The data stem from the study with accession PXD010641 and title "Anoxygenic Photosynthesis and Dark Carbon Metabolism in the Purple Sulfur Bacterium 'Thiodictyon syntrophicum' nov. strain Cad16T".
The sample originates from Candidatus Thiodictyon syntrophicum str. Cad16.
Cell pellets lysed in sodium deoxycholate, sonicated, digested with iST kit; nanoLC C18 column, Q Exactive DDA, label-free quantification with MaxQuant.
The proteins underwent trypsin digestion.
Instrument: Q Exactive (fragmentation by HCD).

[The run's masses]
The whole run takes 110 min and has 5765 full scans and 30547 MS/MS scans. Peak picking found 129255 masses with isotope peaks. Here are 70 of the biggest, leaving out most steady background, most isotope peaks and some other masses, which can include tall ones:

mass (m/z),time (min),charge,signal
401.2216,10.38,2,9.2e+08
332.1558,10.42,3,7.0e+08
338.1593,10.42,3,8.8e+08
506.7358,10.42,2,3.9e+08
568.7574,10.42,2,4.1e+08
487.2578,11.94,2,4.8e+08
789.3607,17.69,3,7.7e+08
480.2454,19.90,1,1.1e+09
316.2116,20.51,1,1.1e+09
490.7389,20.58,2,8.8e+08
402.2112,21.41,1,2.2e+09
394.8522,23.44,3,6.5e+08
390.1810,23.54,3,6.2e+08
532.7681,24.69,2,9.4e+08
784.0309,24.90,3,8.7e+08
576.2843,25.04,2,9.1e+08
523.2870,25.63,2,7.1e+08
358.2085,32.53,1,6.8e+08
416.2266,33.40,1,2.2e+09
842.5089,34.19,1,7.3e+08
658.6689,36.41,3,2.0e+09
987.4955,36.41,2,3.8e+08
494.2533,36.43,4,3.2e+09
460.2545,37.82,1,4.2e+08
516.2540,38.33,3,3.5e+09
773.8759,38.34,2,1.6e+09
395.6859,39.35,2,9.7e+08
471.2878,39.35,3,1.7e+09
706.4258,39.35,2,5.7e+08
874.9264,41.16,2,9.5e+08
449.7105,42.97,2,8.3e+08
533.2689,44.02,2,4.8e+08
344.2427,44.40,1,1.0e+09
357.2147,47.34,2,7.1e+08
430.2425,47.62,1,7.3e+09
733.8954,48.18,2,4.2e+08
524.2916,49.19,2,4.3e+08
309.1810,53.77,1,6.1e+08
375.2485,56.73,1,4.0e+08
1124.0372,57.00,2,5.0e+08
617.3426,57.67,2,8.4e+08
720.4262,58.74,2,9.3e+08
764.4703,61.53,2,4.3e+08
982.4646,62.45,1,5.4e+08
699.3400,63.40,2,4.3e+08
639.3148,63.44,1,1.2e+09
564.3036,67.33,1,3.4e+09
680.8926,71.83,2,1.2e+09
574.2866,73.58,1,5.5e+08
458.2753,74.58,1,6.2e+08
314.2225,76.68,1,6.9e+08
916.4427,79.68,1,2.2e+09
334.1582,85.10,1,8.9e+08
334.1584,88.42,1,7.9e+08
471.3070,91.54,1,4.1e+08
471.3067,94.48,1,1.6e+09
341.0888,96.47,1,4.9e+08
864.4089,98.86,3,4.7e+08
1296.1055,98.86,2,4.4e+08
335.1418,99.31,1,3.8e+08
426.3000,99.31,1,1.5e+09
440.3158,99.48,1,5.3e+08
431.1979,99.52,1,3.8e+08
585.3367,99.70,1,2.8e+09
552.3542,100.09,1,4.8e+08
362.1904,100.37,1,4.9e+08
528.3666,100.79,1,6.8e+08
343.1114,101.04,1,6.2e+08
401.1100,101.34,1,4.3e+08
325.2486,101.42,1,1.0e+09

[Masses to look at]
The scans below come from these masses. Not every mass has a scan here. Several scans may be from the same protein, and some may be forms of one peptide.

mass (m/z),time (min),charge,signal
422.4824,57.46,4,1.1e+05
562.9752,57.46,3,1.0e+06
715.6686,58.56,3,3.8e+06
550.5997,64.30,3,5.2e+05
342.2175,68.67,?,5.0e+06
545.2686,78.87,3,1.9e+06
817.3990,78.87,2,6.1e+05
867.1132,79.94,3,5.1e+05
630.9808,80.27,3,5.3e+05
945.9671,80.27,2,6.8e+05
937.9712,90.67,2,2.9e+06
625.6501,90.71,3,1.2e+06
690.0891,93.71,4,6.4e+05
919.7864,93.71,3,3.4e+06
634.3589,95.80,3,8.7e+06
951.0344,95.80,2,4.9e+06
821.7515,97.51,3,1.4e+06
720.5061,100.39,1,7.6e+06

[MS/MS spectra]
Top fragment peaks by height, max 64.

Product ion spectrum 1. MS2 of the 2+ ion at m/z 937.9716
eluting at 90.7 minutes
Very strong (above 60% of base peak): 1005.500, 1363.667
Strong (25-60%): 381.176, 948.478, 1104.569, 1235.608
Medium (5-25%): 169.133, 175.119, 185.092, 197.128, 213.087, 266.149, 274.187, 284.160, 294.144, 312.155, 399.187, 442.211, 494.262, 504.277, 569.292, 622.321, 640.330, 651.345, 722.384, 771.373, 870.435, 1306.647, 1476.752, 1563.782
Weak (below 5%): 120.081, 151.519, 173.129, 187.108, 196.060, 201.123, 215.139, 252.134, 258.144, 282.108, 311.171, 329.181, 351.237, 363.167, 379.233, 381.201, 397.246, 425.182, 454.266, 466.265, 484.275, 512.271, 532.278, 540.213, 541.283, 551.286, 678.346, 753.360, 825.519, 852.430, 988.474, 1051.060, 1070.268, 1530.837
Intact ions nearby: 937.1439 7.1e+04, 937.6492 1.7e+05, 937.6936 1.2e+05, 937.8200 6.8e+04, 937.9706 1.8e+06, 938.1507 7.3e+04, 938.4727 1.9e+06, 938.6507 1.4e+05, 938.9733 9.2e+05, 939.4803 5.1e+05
Top candidate: DPVSIGAMVGPEAFTEVR
Reliability: 99%
From: Pyruvate ferredoxin oxidoreductase (porA, A0A2K8U5B3, Candidatus Thiodictyon)
Fragment matches:
immonium F	120.081
internal PV-CO	169.133
internal SI-CO	173.129
y_1+	175.119
a_2+	185.092
internal VS	187.108
internal PV	197.128
internal SI	201.123
b_2+	213.087
internal SIG	258.144
y_2+	274.187
a_3+	284.160
b_3-H2O+	294.144
b_3+	312.155
internal SIGA	329.181
b_4-H2O+	381.176
internal PVSI	397.246
b_4+	399.187
internal PVSIG	454.266
a_5+	484.275
b_5-H2O+	494.262
y_4+	504.277
b_5+	512.271
b_6-H2O+	551.286
b_6+	569.292
b_7-H2O+	622.321
b_7+	640.330
y_5+	651.345
y_6+	722.384
b_8-H2O+	753.360
b_8+	771.373
b_9-H2O+	852.430
b_9+	870.435
y_8+	948.478
y_9-NH3+	988.474
y_9+	1005.500
y_10+	1104.569
y_11+	1235.608
y_12+	1306.647
y_13+	1363.667
y_14+	1476.752
y_15+	1563.782

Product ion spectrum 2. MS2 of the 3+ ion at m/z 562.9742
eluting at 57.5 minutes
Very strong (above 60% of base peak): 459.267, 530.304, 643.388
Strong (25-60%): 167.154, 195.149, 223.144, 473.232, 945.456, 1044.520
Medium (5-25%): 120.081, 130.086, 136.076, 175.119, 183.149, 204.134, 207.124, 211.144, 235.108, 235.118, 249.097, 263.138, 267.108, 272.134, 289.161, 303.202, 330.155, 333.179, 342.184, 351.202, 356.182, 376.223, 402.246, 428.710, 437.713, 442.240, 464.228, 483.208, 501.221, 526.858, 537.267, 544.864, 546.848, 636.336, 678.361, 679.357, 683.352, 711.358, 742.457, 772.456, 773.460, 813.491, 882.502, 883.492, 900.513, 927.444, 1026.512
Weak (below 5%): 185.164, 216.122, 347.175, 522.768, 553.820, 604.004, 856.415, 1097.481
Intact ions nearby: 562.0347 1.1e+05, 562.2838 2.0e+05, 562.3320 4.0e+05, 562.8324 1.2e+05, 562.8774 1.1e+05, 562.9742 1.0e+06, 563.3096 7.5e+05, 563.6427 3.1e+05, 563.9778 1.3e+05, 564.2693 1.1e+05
Top candidate: EHPHPIYAVIAGLGGR
Reliability: 99%
From: Pyruvate ferredoxin oxidoreductase (porA, A0A2K8U5B3, Candidatus Thiodictyon)
Fragment matches:
immonium Y	136.076
y_1+	175.119
internal PI-CO	183.149
internal HP-CO	207.124
internal PI	211.144
internal YA	235.108
internal HP	235.118
b_2-H2O+	249.097
b_2+	267.108
y_3-NH3+	272.134
y_3+	289.161
b_6-H2O++	347.175
b_6++	356.182
y_4+	402.246
b_7-H2O++	428.710
b_7++	437.713
y_5-NH3+	442.240
y_5+	459.267
b_8-H2O++	464.228
b_8++	473.232
b_4-H2O+	483.208
b_4+	501.221
b_9++	522.768
y_6+	530.304
y_7+	643.388
internal PHPIYA	679.357
b_6+	711.358
y_8+	742.457
y_9+	813.491
b_7-H2O+	856.415
b_8-H2O+	927.444
b_8+	945.456
b_9-H2O+	1026.512
b_9+	1044.520

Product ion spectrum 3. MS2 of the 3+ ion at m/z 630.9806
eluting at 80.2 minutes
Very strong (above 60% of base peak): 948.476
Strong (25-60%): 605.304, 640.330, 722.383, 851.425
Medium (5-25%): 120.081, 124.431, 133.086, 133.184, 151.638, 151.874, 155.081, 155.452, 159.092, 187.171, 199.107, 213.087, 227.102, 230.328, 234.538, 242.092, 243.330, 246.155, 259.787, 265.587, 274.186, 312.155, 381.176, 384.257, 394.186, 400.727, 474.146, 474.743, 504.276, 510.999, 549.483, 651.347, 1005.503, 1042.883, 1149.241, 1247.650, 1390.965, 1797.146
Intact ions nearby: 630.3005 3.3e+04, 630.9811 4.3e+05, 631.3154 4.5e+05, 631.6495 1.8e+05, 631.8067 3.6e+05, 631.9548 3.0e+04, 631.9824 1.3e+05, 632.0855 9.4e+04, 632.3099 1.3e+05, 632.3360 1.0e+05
Against scan 1, this peptide measures about 15.99 Da heavier. Recurring here: scan 1's b_3+, b_7+, y_2+, y_4+, y_5+, y_6+, y_8+ and y_9+.
Top candidate: DPVSIGAM[Oxidation]VGPEAFTEVR
Reliability: 99%
From: Pyruvate ferredoxin oxidoreductase (porA, A0A2K8U5B3, Candidatus Thiodictyon)
Fragment matches:
immonium F	120.081
internal GP	155.081
internal PE-CO	199.107
b_2+	213.087
internal PE	227.102
y_2+	274.186
b_3+	312.155
b_4-H2O+	381.176
y_8++	474.743
y_4+	504.276
b_7+	640.330
y_5+	651.347
y_6+	722.383
y_7+	851.425
y_8+	948.476
y_9+	1005.503

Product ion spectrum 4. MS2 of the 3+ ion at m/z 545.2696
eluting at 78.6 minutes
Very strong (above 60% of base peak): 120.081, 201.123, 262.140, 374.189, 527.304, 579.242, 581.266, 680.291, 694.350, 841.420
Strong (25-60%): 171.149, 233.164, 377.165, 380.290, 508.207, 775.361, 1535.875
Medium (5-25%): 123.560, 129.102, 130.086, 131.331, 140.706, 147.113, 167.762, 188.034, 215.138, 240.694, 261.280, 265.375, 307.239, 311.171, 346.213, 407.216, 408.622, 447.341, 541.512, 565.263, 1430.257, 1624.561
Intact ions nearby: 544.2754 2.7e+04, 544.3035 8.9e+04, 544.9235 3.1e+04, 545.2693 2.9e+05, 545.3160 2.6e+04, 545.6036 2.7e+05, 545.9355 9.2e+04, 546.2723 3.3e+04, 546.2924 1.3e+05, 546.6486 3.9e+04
Top candidate: DSLHQLFLTAMDDK
Reliability: 99%
From: Pyruvate ferredoxin oxidoreductase (porA, A0A2K8U5B3, Candidatus Thiodictyon)
Fragment matches:
immonium F	120.081
y_1-H2O+	129.102
y_1-NH3+	130.086
y_1+	147.113
internal SL	201.123
internal LT	215.138
y_2+	262.140
y_3+	377.165
y_4+	508.207
y_5+	579.242
b_5+	581.266
y_6+	680.291
b_6+	694.350
y_7-H2O+	775.361
b_7+	841.420

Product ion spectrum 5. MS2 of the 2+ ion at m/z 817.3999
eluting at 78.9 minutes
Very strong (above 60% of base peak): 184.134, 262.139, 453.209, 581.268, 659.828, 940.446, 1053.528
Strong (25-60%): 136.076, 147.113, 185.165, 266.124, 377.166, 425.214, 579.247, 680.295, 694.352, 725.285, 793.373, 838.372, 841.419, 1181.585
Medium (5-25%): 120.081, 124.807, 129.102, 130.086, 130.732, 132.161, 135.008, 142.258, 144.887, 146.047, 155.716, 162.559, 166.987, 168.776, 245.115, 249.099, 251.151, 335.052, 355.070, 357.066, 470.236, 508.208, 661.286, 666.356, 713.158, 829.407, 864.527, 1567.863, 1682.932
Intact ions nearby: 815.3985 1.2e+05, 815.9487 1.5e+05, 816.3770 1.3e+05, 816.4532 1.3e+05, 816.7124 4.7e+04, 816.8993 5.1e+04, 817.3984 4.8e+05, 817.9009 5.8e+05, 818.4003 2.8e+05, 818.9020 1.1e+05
The same neutral mass as scan 4, in a different charge state and at about the same time. Shared peaks include that scan's b_6+, b_7+, y_1+, y_2+, y_3+, y_4+, y_5+ and y_6+.
Top candidate: DSLHQLFLTAMDDK
Reliability: 99%
From: Pyruvate ferredoxin oxidoreductase (porA, A0A2K8U5B3, Candidatus Thiodictyon)
Fragment matches:
immonium F	120.081
y_1-H2O+	129.102
y_1-NH3+	130.086
y_1+	147.113
y_2-NH3+	245.115
internal LH	251.151
y_2+	262.139
internal HQ	266.124
y_3+	377.166
a_4+	425.214
b_4+	453.209
y_4+	508.208
y_5+	579.247
b_5+	581.268
y_11++	659.828
a_6+	666.356
y_6+	680.295
b_6+	694.352
y_7+	793.373
b_7+	841.419
y_8+	940.446
y_9+	1053.528
y_10+	1181.585

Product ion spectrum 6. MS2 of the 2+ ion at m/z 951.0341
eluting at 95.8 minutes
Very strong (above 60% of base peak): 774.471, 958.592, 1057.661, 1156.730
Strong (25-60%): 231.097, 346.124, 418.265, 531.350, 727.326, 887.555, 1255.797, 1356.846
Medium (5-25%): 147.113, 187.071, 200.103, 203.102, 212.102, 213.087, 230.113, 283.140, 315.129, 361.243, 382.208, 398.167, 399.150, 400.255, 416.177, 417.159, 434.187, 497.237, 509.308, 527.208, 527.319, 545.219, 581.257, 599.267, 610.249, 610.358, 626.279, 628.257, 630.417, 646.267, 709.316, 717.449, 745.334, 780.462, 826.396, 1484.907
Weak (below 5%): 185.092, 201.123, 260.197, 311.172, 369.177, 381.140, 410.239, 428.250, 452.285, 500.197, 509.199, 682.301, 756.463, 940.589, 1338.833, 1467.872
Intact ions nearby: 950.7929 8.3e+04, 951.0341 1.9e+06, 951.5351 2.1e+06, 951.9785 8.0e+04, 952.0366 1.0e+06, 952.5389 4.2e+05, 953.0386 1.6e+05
Top candidate: TEDAQTVVVALGSVLGTIK
Reliability: 99%
From: Pyruvate ferredoxin oxidoreductase (porA, A0A2K8U5B3, Candidatus Thiodictyon)
Fragment matches:
y_1+	147.113
internal DA	187.071
internal AQ	200.103
internal TV	201.123
a_2+	203.102
internal QT-H2O	212.102
b_2-H2O+	213.087
internal QT	230.113
b_2+	231.097
y_2+	260.197
internal DAQ	315.129
b_3+	346.124
y_3+	361.243
b_4-H2O+	399.150
y_4-H2O+	400.255
internal DAQT	416.177
b_4+	417.159
y_4+	418.265
internal QTVV	428.250
b_5-H2O+	527.208
y_5+	531.350
b_5+	545.219
b_6-H2O+	628.257
y_6+	630.417
b_6+	646.267
y_7+	717.449
b_7-H2O+	727.326
b_7+	745.334
y_8-H2O+	756.463
y_8+	774.471
b_8-H2O+	826.396
y_9+	887.555
y_10-H2O+	940.589
y_10+	958.592
y_11+	1057.661
y_12+	1156.730
y_13+	1255.797
y_14-H2O+	1338.833
y_14+	1356.846
y_15-NH3+	1467.872
y_15+	1484.907

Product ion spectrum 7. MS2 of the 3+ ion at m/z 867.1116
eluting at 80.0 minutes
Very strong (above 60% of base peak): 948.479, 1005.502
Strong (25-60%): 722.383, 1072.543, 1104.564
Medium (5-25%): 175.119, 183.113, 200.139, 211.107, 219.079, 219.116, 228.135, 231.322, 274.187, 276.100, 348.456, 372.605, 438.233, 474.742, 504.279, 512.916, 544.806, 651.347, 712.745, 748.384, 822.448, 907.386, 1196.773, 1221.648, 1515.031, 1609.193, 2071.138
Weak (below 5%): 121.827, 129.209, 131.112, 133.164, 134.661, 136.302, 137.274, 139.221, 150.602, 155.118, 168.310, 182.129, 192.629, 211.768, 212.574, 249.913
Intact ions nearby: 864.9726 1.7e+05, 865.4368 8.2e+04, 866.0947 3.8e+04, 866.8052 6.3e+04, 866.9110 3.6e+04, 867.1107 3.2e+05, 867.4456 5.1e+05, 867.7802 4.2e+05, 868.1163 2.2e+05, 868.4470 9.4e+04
Against scan 3, this peptide measures about 708.39 Da heavier. The peaks in common include scan 3's y_2+, y_4+, y_5+, y_6+, y_8+, y_8++ and y_9+.
Top candidate: QVLDPRDPVSIGAM[Oxidation]VGPEAFTEVR
Reliability: 90%
From: Pyruvate ferredoxin oxidoreductase (porA, A0A2K8U5B3, Candidatus Thiodictyon)
Fragment matches:
y_1+	175.119
a_2+	200.139
b_2-NH3+	211.107
internal AM[Oxidation]	219.079
b_2+	228.135
y_2+	274.187
internal GAM[Oxidation]	276.100
b_4-H2O+	438.233
y_8++	474.742
y_4+	504.279
y_5+	651.347
y_6+	722.383
b_14++	748.384
y_8+	948.479
y_9+	1005.502
y_20++	1072.543
y_10+	1104.564

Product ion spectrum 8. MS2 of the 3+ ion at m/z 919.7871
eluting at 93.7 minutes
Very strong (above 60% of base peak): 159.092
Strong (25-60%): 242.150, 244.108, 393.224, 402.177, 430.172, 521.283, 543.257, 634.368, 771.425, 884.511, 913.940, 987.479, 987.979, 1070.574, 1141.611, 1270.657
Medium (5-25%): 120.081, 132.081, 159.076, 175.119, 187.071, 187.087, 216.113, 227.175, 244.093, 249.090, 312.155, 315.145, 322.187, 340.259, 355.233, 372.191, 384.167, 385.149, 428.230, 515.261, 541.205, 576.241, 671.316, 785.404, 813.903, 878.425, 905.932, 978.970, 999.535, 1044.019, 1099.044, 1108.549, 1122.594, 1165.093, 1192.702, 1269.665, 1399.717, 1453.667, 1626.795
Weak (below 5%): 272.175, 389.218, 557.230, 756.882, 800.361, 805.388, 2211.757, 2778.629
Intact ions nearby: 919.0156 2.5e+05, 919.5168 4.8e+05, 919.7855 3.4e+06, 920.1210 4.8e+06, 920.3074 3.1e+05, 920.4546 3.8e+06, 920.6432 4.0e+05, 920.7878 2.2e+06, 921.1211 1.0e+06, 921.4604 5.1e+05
Top candidate: DAGWLQLFAENNQEAADLHIQAFR
Reliability: 99%
From: Pyruvate ferredoxin oxidoreductase (porA, A0A2K8U5B3, Candidatus Thiodictyon)
Fragment matches:
immonium F	120.081
a_2+	159.076
immonium W	159.092
y_1+	175.119
b_2+	187.071
internal GW-CO	216.113
internal LQ	242.150
b_3+	244.093
internal GW	244.108
internal AGW	315.145
y_2+	322.187
internal LQL	355.233
internal QLF	389.218
y_3+	393.224
a_4+	402.177
internal WLQ	428.230
b_4+	430.172
a_5+	515.261
y_4+	521.283
b_5+	543.257
y_5+	634.368
b_6+	671.316
y_13++	756.882
y_6+	771.425
y_14-NH3++	805.388
y_14++	813.903
y_15++	878.425
y_7+	884.511
y_16++	913.940
y_17-NH3++	978.970
y_17++	987.479
y_17++ M+1	987.979
y_8+	999.535
y_18++	1044.019
y_9+	1070.574
y_19-H2O++	1099.044
y_10+	1141.611
y_11+	1270.657
y_14+	1626.795

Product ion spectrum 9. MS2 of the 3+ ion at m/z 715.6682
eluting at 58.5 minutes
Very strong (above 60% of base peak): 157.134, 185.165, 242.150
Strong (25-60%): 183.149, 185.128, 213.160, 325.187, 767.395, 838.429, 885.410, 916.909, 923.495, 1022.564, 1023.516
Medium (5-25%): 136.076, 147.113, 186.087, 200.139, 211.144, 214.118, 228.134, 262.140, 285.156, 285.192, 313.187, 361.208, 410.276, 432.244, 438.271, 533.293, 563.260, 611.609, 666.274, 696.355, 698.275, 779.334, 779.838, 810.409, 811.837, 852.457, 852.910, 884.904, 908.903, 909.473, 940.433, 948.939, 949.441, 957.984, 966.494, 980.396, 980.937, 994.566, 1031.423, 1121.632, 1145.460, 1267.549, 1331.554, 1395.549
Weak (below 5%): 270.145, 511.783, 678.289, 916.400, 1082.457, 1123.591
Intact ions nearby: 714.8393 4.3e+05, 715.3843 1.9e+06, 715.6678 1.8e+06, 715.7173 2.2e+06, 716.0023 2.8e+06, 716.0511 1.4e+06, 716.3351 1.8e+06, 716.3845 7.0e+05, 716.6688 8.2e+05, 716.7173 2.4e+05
Top candidate: AIGAPINIWNDHTDAM[Oxidation]SM[Oxidation]R
Reliability: 90%
From: Pyruvate ferredoxin oxidoreductase (porA, A0A2K8U5B3, Candidatus Thiodictyon)
Fragment matches:
a_2+	157.134
b_2+	185.128
b_3+	242.150
a_4+	285.192
b_4+	313.187
internal PIN	325.187
internal PINI	438.271
y_5-CH4SO+	563.260
y_11-CH4SO++	666.274
y_6-CH4SO+	678.289
y_11++	698.275
y_7-CH4SO+	779.334
y_13-CH4SO++	779.838
y_13++	811.837
y_15-CH4SO++	884.904
y_15-CH4SO++ M+1	885.410
y_8-CH4SO+	916.400
y_15++	916.909
y_17-CH4SO++	948.939
y_17-CH4SO++ M+1	949.441
y_8+	980.396
y_17++	980.937
y_9-CH4SO+	1031.423
y_10-CH4SO+	1145.460
y_11+	1395.549
Further peaks fit a co-eluting peptide: LVAEARPDAVVNAAAYTAVDK, charge 3, m/z 715.38; its peaks: y_1+ 147.113, b_2+ 213.160, y_2+ 262.140, y_3+ 361.208, y_4+ 432.244, y_5+ 533.293, y_6+ 696.355, y_7+ 767.395, y_8+ 838.429, b_8+ 852.457, y_9+ 909.473, b_9+ 923.495, b_10+ 1022.564, y_10+ 1023.516, b_11+ 1121.632

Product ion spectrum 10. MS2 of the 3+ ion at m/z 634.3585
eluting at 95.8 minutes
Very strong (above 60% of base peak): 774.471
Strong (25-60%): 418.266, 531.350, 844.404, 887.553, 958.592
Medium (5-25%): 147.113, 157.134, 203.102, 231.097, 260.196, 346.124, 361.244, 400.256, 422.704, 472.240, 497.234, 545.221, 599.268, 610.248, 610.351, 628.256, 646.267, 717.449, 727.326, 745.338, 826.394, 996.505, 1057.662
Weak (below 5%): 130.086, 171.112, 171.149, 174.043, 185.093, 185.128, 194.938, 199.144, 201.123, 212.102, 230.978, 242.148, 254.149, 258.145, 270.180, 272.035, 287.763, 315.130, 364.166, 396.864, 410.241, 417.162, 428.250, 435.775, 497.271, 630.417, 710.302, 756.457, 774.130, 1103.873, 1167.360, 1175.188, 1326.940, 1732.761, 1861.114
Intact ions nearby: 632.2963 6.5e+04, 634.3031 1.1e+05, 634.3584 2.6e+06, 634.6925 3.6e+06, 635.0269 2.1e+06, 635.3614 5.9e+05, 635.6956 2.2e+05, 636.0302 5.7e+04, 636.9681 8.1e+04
The same neutral mass as scan 6, at another charge and at about the same time. The peaks in common include that scan's y_4+, y_5+, y_6+, y_7+, y_8+, y_9+, y_10+ and y_11+.
Top candidate: TEDAQTVVVALGSVLGTIK
Reliability: 99%
From: Pyruvate ferredoxin oxidoreductase (porA, A0A2K8U5B3, Candidatus Thiodictyon)
Fragment matches:
y_1-NH3+	130.086
y_1+	147.113
internal AL-CO	157.134
internal VA	171.112
internal VV-CO	171.149
internal AL	185.128
internal VV	199.144
y_4-NH3++	201.123
a_2+	203.102
b_2+	231.097
internal ALG	242.148
internal LGS	258.145
y_2+	260.196
internal VVA	270.180
internal DAQ	315.130
b_3+	346.124
y_3+	361.244
y_4-H2O+	400.256
b_4+	417.162
y_4+	418.266
internal QTVV	428.250
y_5+	531.350
b_5+	545.221
b_6-H2O+	628.256
y_6+	630.417
b_6+	646.267
y_7+	717.449
b_7-H2O+	727.326
b_7+	745.338
y_8-H2O+	756.457
y_8+	774.471
b_8-H2O+	826.394
b_8+	844.404
y_9+	887.553
y_10+	958.592
b_10-H2O+	996.505
y_11+	1057.662

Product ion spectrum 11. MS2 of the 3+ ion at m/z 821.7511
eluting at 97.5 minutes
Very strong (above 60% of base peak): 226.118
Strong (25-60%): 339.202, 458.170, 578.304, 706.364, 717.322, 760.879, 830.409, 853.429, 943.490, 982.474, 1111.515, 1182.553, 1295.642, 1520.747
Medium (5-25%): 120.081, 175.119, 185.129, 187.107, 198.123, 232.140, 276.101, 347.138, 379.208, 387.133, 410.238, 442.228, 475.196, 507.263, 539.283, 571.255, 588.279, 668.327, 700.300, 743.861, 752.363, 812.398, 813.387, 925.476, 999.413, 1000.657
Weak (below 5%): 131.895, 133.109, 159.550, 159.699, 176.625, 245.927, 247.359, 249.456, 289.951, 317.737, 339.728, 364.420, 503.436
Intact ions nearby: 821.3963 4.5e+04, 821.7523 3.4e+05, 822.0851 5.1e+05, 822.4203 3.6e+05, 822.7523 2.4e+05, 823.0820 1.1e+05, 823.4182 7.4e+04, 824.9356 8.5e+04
Top candidate: QM[Oxidation]QALELIPQLAEEFQAQFGR
Reliability: 99%
From: Pyruvate ferredoxin oxidoreductase (porA, A0A2K8U5B3, Candidatus Thiodictyon)
Fragment matches:
immonium F	120.081
y_1+	175.119
internal AL	185.129
internal PQ-CO	198.123
internal PQ	226.118
y_2+	232.140
b_2+	276.101
internal IPQ	339.202
internal M[Oxidation]QA	347.138
y_3+	379.208
b_3-NH3+	387.133
internal PQLA	410.238
internal QALE	442.228
b_4-NH3+	458.170
b_4+	475.196
y_4+	507.263
internal PQLAE	539.283
b_5-NH3+	571.255
y_5+	578.304
b_5+	588.279
internal PQLAEE	668.327
b_6-NH3+	700.300
y_6+	706.364
b_6+	717.322
y_13-NH3++	752.363
y_13++	760.879
b_7-H2O+	812.398
b_7-NH3+	813.387
b_7+	830.409
y_7+	853.429
b_8-H2O+	925.476
b_8+	943.490
y_8+	982.474
y_9+	1111.515
y_10+	1182.553
y_11+	1295.642
y_13+	1520.747

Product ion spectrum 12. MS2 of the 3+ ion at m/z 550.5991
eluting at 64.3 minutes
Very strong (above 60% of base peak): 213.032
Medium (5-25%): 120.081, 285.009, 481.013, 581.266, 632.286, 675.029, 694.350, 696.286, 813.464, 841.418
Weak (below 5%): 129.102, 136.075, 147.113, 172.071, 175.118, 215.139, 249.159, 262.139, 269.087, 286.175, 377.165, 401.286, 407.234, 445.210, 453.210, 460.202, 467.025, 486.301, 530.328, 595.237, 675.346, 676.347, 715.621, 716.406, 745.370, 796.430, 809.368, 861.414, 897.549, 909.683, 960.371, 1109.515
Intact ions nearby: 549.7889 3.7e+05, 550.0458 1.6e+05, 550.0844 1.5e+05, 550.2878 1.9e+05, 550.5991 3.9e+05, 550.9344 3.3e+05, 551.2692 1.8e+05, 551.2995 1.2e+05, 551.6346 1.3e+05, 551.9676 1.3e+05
Compared with scan 4, the neutral mass is about 15.99 Da heavier. The peaks in common include scan 4's b_5+, b_6+, b_7+, y_1+, y_2+ and y_3+. Moved by the same mass: scan 4's y_5+ to 595.237, y_6+ to 696.286.
Top candidate: DSLHQLFLTAM[Oxidation]DDK
Reliability: 99%
From: Pyruvate ferredoxin oxidoreductase (porA, A0A2K8U5B3, Candidatus Thiodictyon)
Fragment matches:
immonium F	120.081
y_1-H2O+	129.102
y_1+	147.113
y_2+	262.139
internal LTA	286.175
y_3+	377.165
b_4+	453.210
y_4-CH4SO+	460.202
b_5+	581.266
y_5+	595.237
y_6-CH4SO+	632.286
b_6+	694.350
y_6+	696.286
y_7-CH4SO+	745.370
y_7+	809.368
b_7+	841.418

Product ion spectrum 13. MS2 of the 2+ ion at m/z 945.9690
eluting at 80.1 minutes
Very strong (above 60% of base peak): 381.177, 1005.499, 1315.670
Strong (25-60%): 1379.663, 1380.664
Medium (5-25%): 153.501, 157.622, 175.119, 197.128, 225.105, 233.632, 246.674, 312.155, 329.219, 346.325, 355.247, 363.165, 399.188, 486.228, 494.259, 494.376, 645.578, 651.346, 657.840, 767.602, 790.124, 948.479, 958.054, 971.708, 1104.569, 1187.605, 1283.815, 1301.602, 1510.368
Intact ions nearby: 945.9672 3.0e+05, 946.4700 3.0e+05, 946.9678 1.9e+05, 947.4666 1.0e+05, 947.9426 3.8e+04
The same neutral mass as scan 3, at another charge and at about the same time. Shared peaks include that scan's b_3+, y_5+, y_8+ and y_9+.
Top candidate: DPVSIGAM[Oxidation]VGPEAFTEVR
Reliability: 90%
From: Pyruvate ferredoxin oxidoreductase (porA, A0A2K8U5B3, Candidatus Thiodictyon)
Fragment matches:
y_1+	175.119
internal PV	197.128
b_3+	312.155
b_4-H2O+	381.177
b_4+	399.188
b_5-H2O+	494.259
y_5+	651.346
y_8+	948.479
y_9+	1005.499
y_10+	1104.569
y_11-CH4SO+	1187.605
y_13-CH4SO+	1315.670
y_13+	1379.663
y_13+ M+1	1380.664

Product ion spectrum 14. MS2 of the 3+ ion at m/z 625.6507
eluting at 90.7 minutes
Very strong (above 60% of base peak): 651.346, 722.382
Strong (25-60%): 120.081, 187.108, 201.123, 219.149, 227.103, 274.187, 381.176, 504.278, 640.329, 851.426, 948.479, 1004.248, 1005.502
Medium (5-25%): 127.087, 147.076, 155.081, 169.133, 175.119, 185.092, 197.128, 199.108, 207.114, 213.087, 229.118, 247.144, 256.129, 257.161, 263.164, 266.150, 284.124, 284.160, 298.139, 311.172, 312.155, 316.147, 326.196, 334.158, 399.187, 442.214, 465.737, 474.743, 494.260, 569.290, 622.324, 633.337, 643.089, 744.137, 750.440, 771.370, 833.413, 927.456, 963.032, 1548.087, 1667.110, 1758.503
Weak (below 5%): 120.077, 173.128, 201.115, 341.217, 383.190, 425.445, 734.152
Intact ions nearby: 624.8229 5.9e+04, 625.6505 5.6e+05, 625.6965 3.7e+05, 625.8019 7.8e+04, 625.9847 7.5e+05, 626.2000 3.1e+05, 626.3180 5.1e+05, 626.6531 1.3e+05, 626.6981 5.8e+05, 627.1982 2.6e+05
Same neutral mass as scan 1, at another charge and at about the same time. Recurring here: scan 1's b_8+, y_1+, y_2+, y_4+, y_5+, y_6+, y_8+ and y_9+.
Top candidate: DPVSIGAMVGPEAFTEVR
Reliability: 99%
From: Pyruvate ferredoxin oxidoreductase (porA, A0A2K8U5B3, Candidatus Thiodictyon)
Fragment matches:
immonium F	120.081
internal GP-CO	127.087
internal GP	155.081
internal PV-CO	169.133
internal SI-CO	173.128
y_1+	175.119
a_2+	185.092
internal VS	187.108
internal PV	197.128
internal PE-CO	199.108
internal SI	201.123
b_2+	213.087
internal PE	227.103
internal EV	229.118
y_2-NH3+	257.161
y_2+	274.187
internal GPE	284.124
a_3+	284.160
internal PEA	298.139
b_3+	312.155
b_4-H2O+	381.176
internal VGPE	383.190
b_4+	399.187
y_8-H2O++	465.737
y_8++	474.743
b_5-H2O+	494.260
y_4+	504.278
b_6+	569.290
b_7-H2O+	622.324
y_5-H2O+	633.337
b_7+	640.329
y_5+	651.346
y_6+	722.382
b_8+	771.370
y_7-H2O+	833.413
y_7+	851.426
b_10+	927.456
y_8+	948.479
y_9+	1005.502

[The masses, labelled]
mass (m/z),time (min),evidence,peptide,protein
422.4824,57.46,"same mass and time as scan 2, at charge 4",EHPHPIYAVIAGLGGR,porA
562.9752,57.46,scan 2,EHPHPIYAVIAGLGGR,porA
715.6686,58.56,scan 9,AIGAPINIWNDHTDAM[Oxidation]SM[Oxidation]R,porA
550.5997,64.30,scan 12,DSLHQLFLTAM[Oxidation]DDK,porA
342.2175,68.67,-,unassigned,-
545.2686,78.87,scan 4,DSLHQLFLTAMDDK,porA
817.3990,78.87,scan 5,DSLHQLFLTAMDDK,porA
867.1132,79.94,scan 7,QVLDPRDPVSIGAM[Oxidation]VGPEAFTEVR,porA
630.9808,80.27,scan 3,DPVSIGAM[Oxidation]VGPEAFTEVR,porA
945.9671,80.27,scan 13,DPVSIGAM[Oxidation]VGPEAFTEVR,porA
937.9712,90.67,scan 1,DPVSIGAMVGPEAFTEVR,porA
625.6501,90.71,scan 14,DPVSIGAMVGPEAFTEVR,porA
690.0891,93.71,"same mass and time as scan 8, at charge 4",DAGWLQLFAENNQEAADLHIQAFR,porA
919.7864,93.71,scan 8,DAGWLQLFAENNQEAADLHIQAFR,porA
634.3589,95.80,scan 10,TEDAQTVVVALGSVLGTIK,porA
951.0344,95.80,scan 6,TEDAQTVVVALGSVLGTIK,porA
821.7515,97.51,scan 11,QM[Oxidation]QALELIPQLAEEFQAQFGR,porA
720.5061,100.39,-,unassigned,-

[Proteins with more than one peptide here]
- Scans 1, 2, 3, 4, 5, 6, 7, 8, 9, 10, 11, 12, 13 and 14: 8 peptides of Pyruvate ferredoxin oxidoreductase (porA, A0A2K8U5B3, Candidatus Thiodictyon). These scans cover residues 109-151, 195-218, 225-245, 256-274, 338-353 and 358-371 of its 417 residues.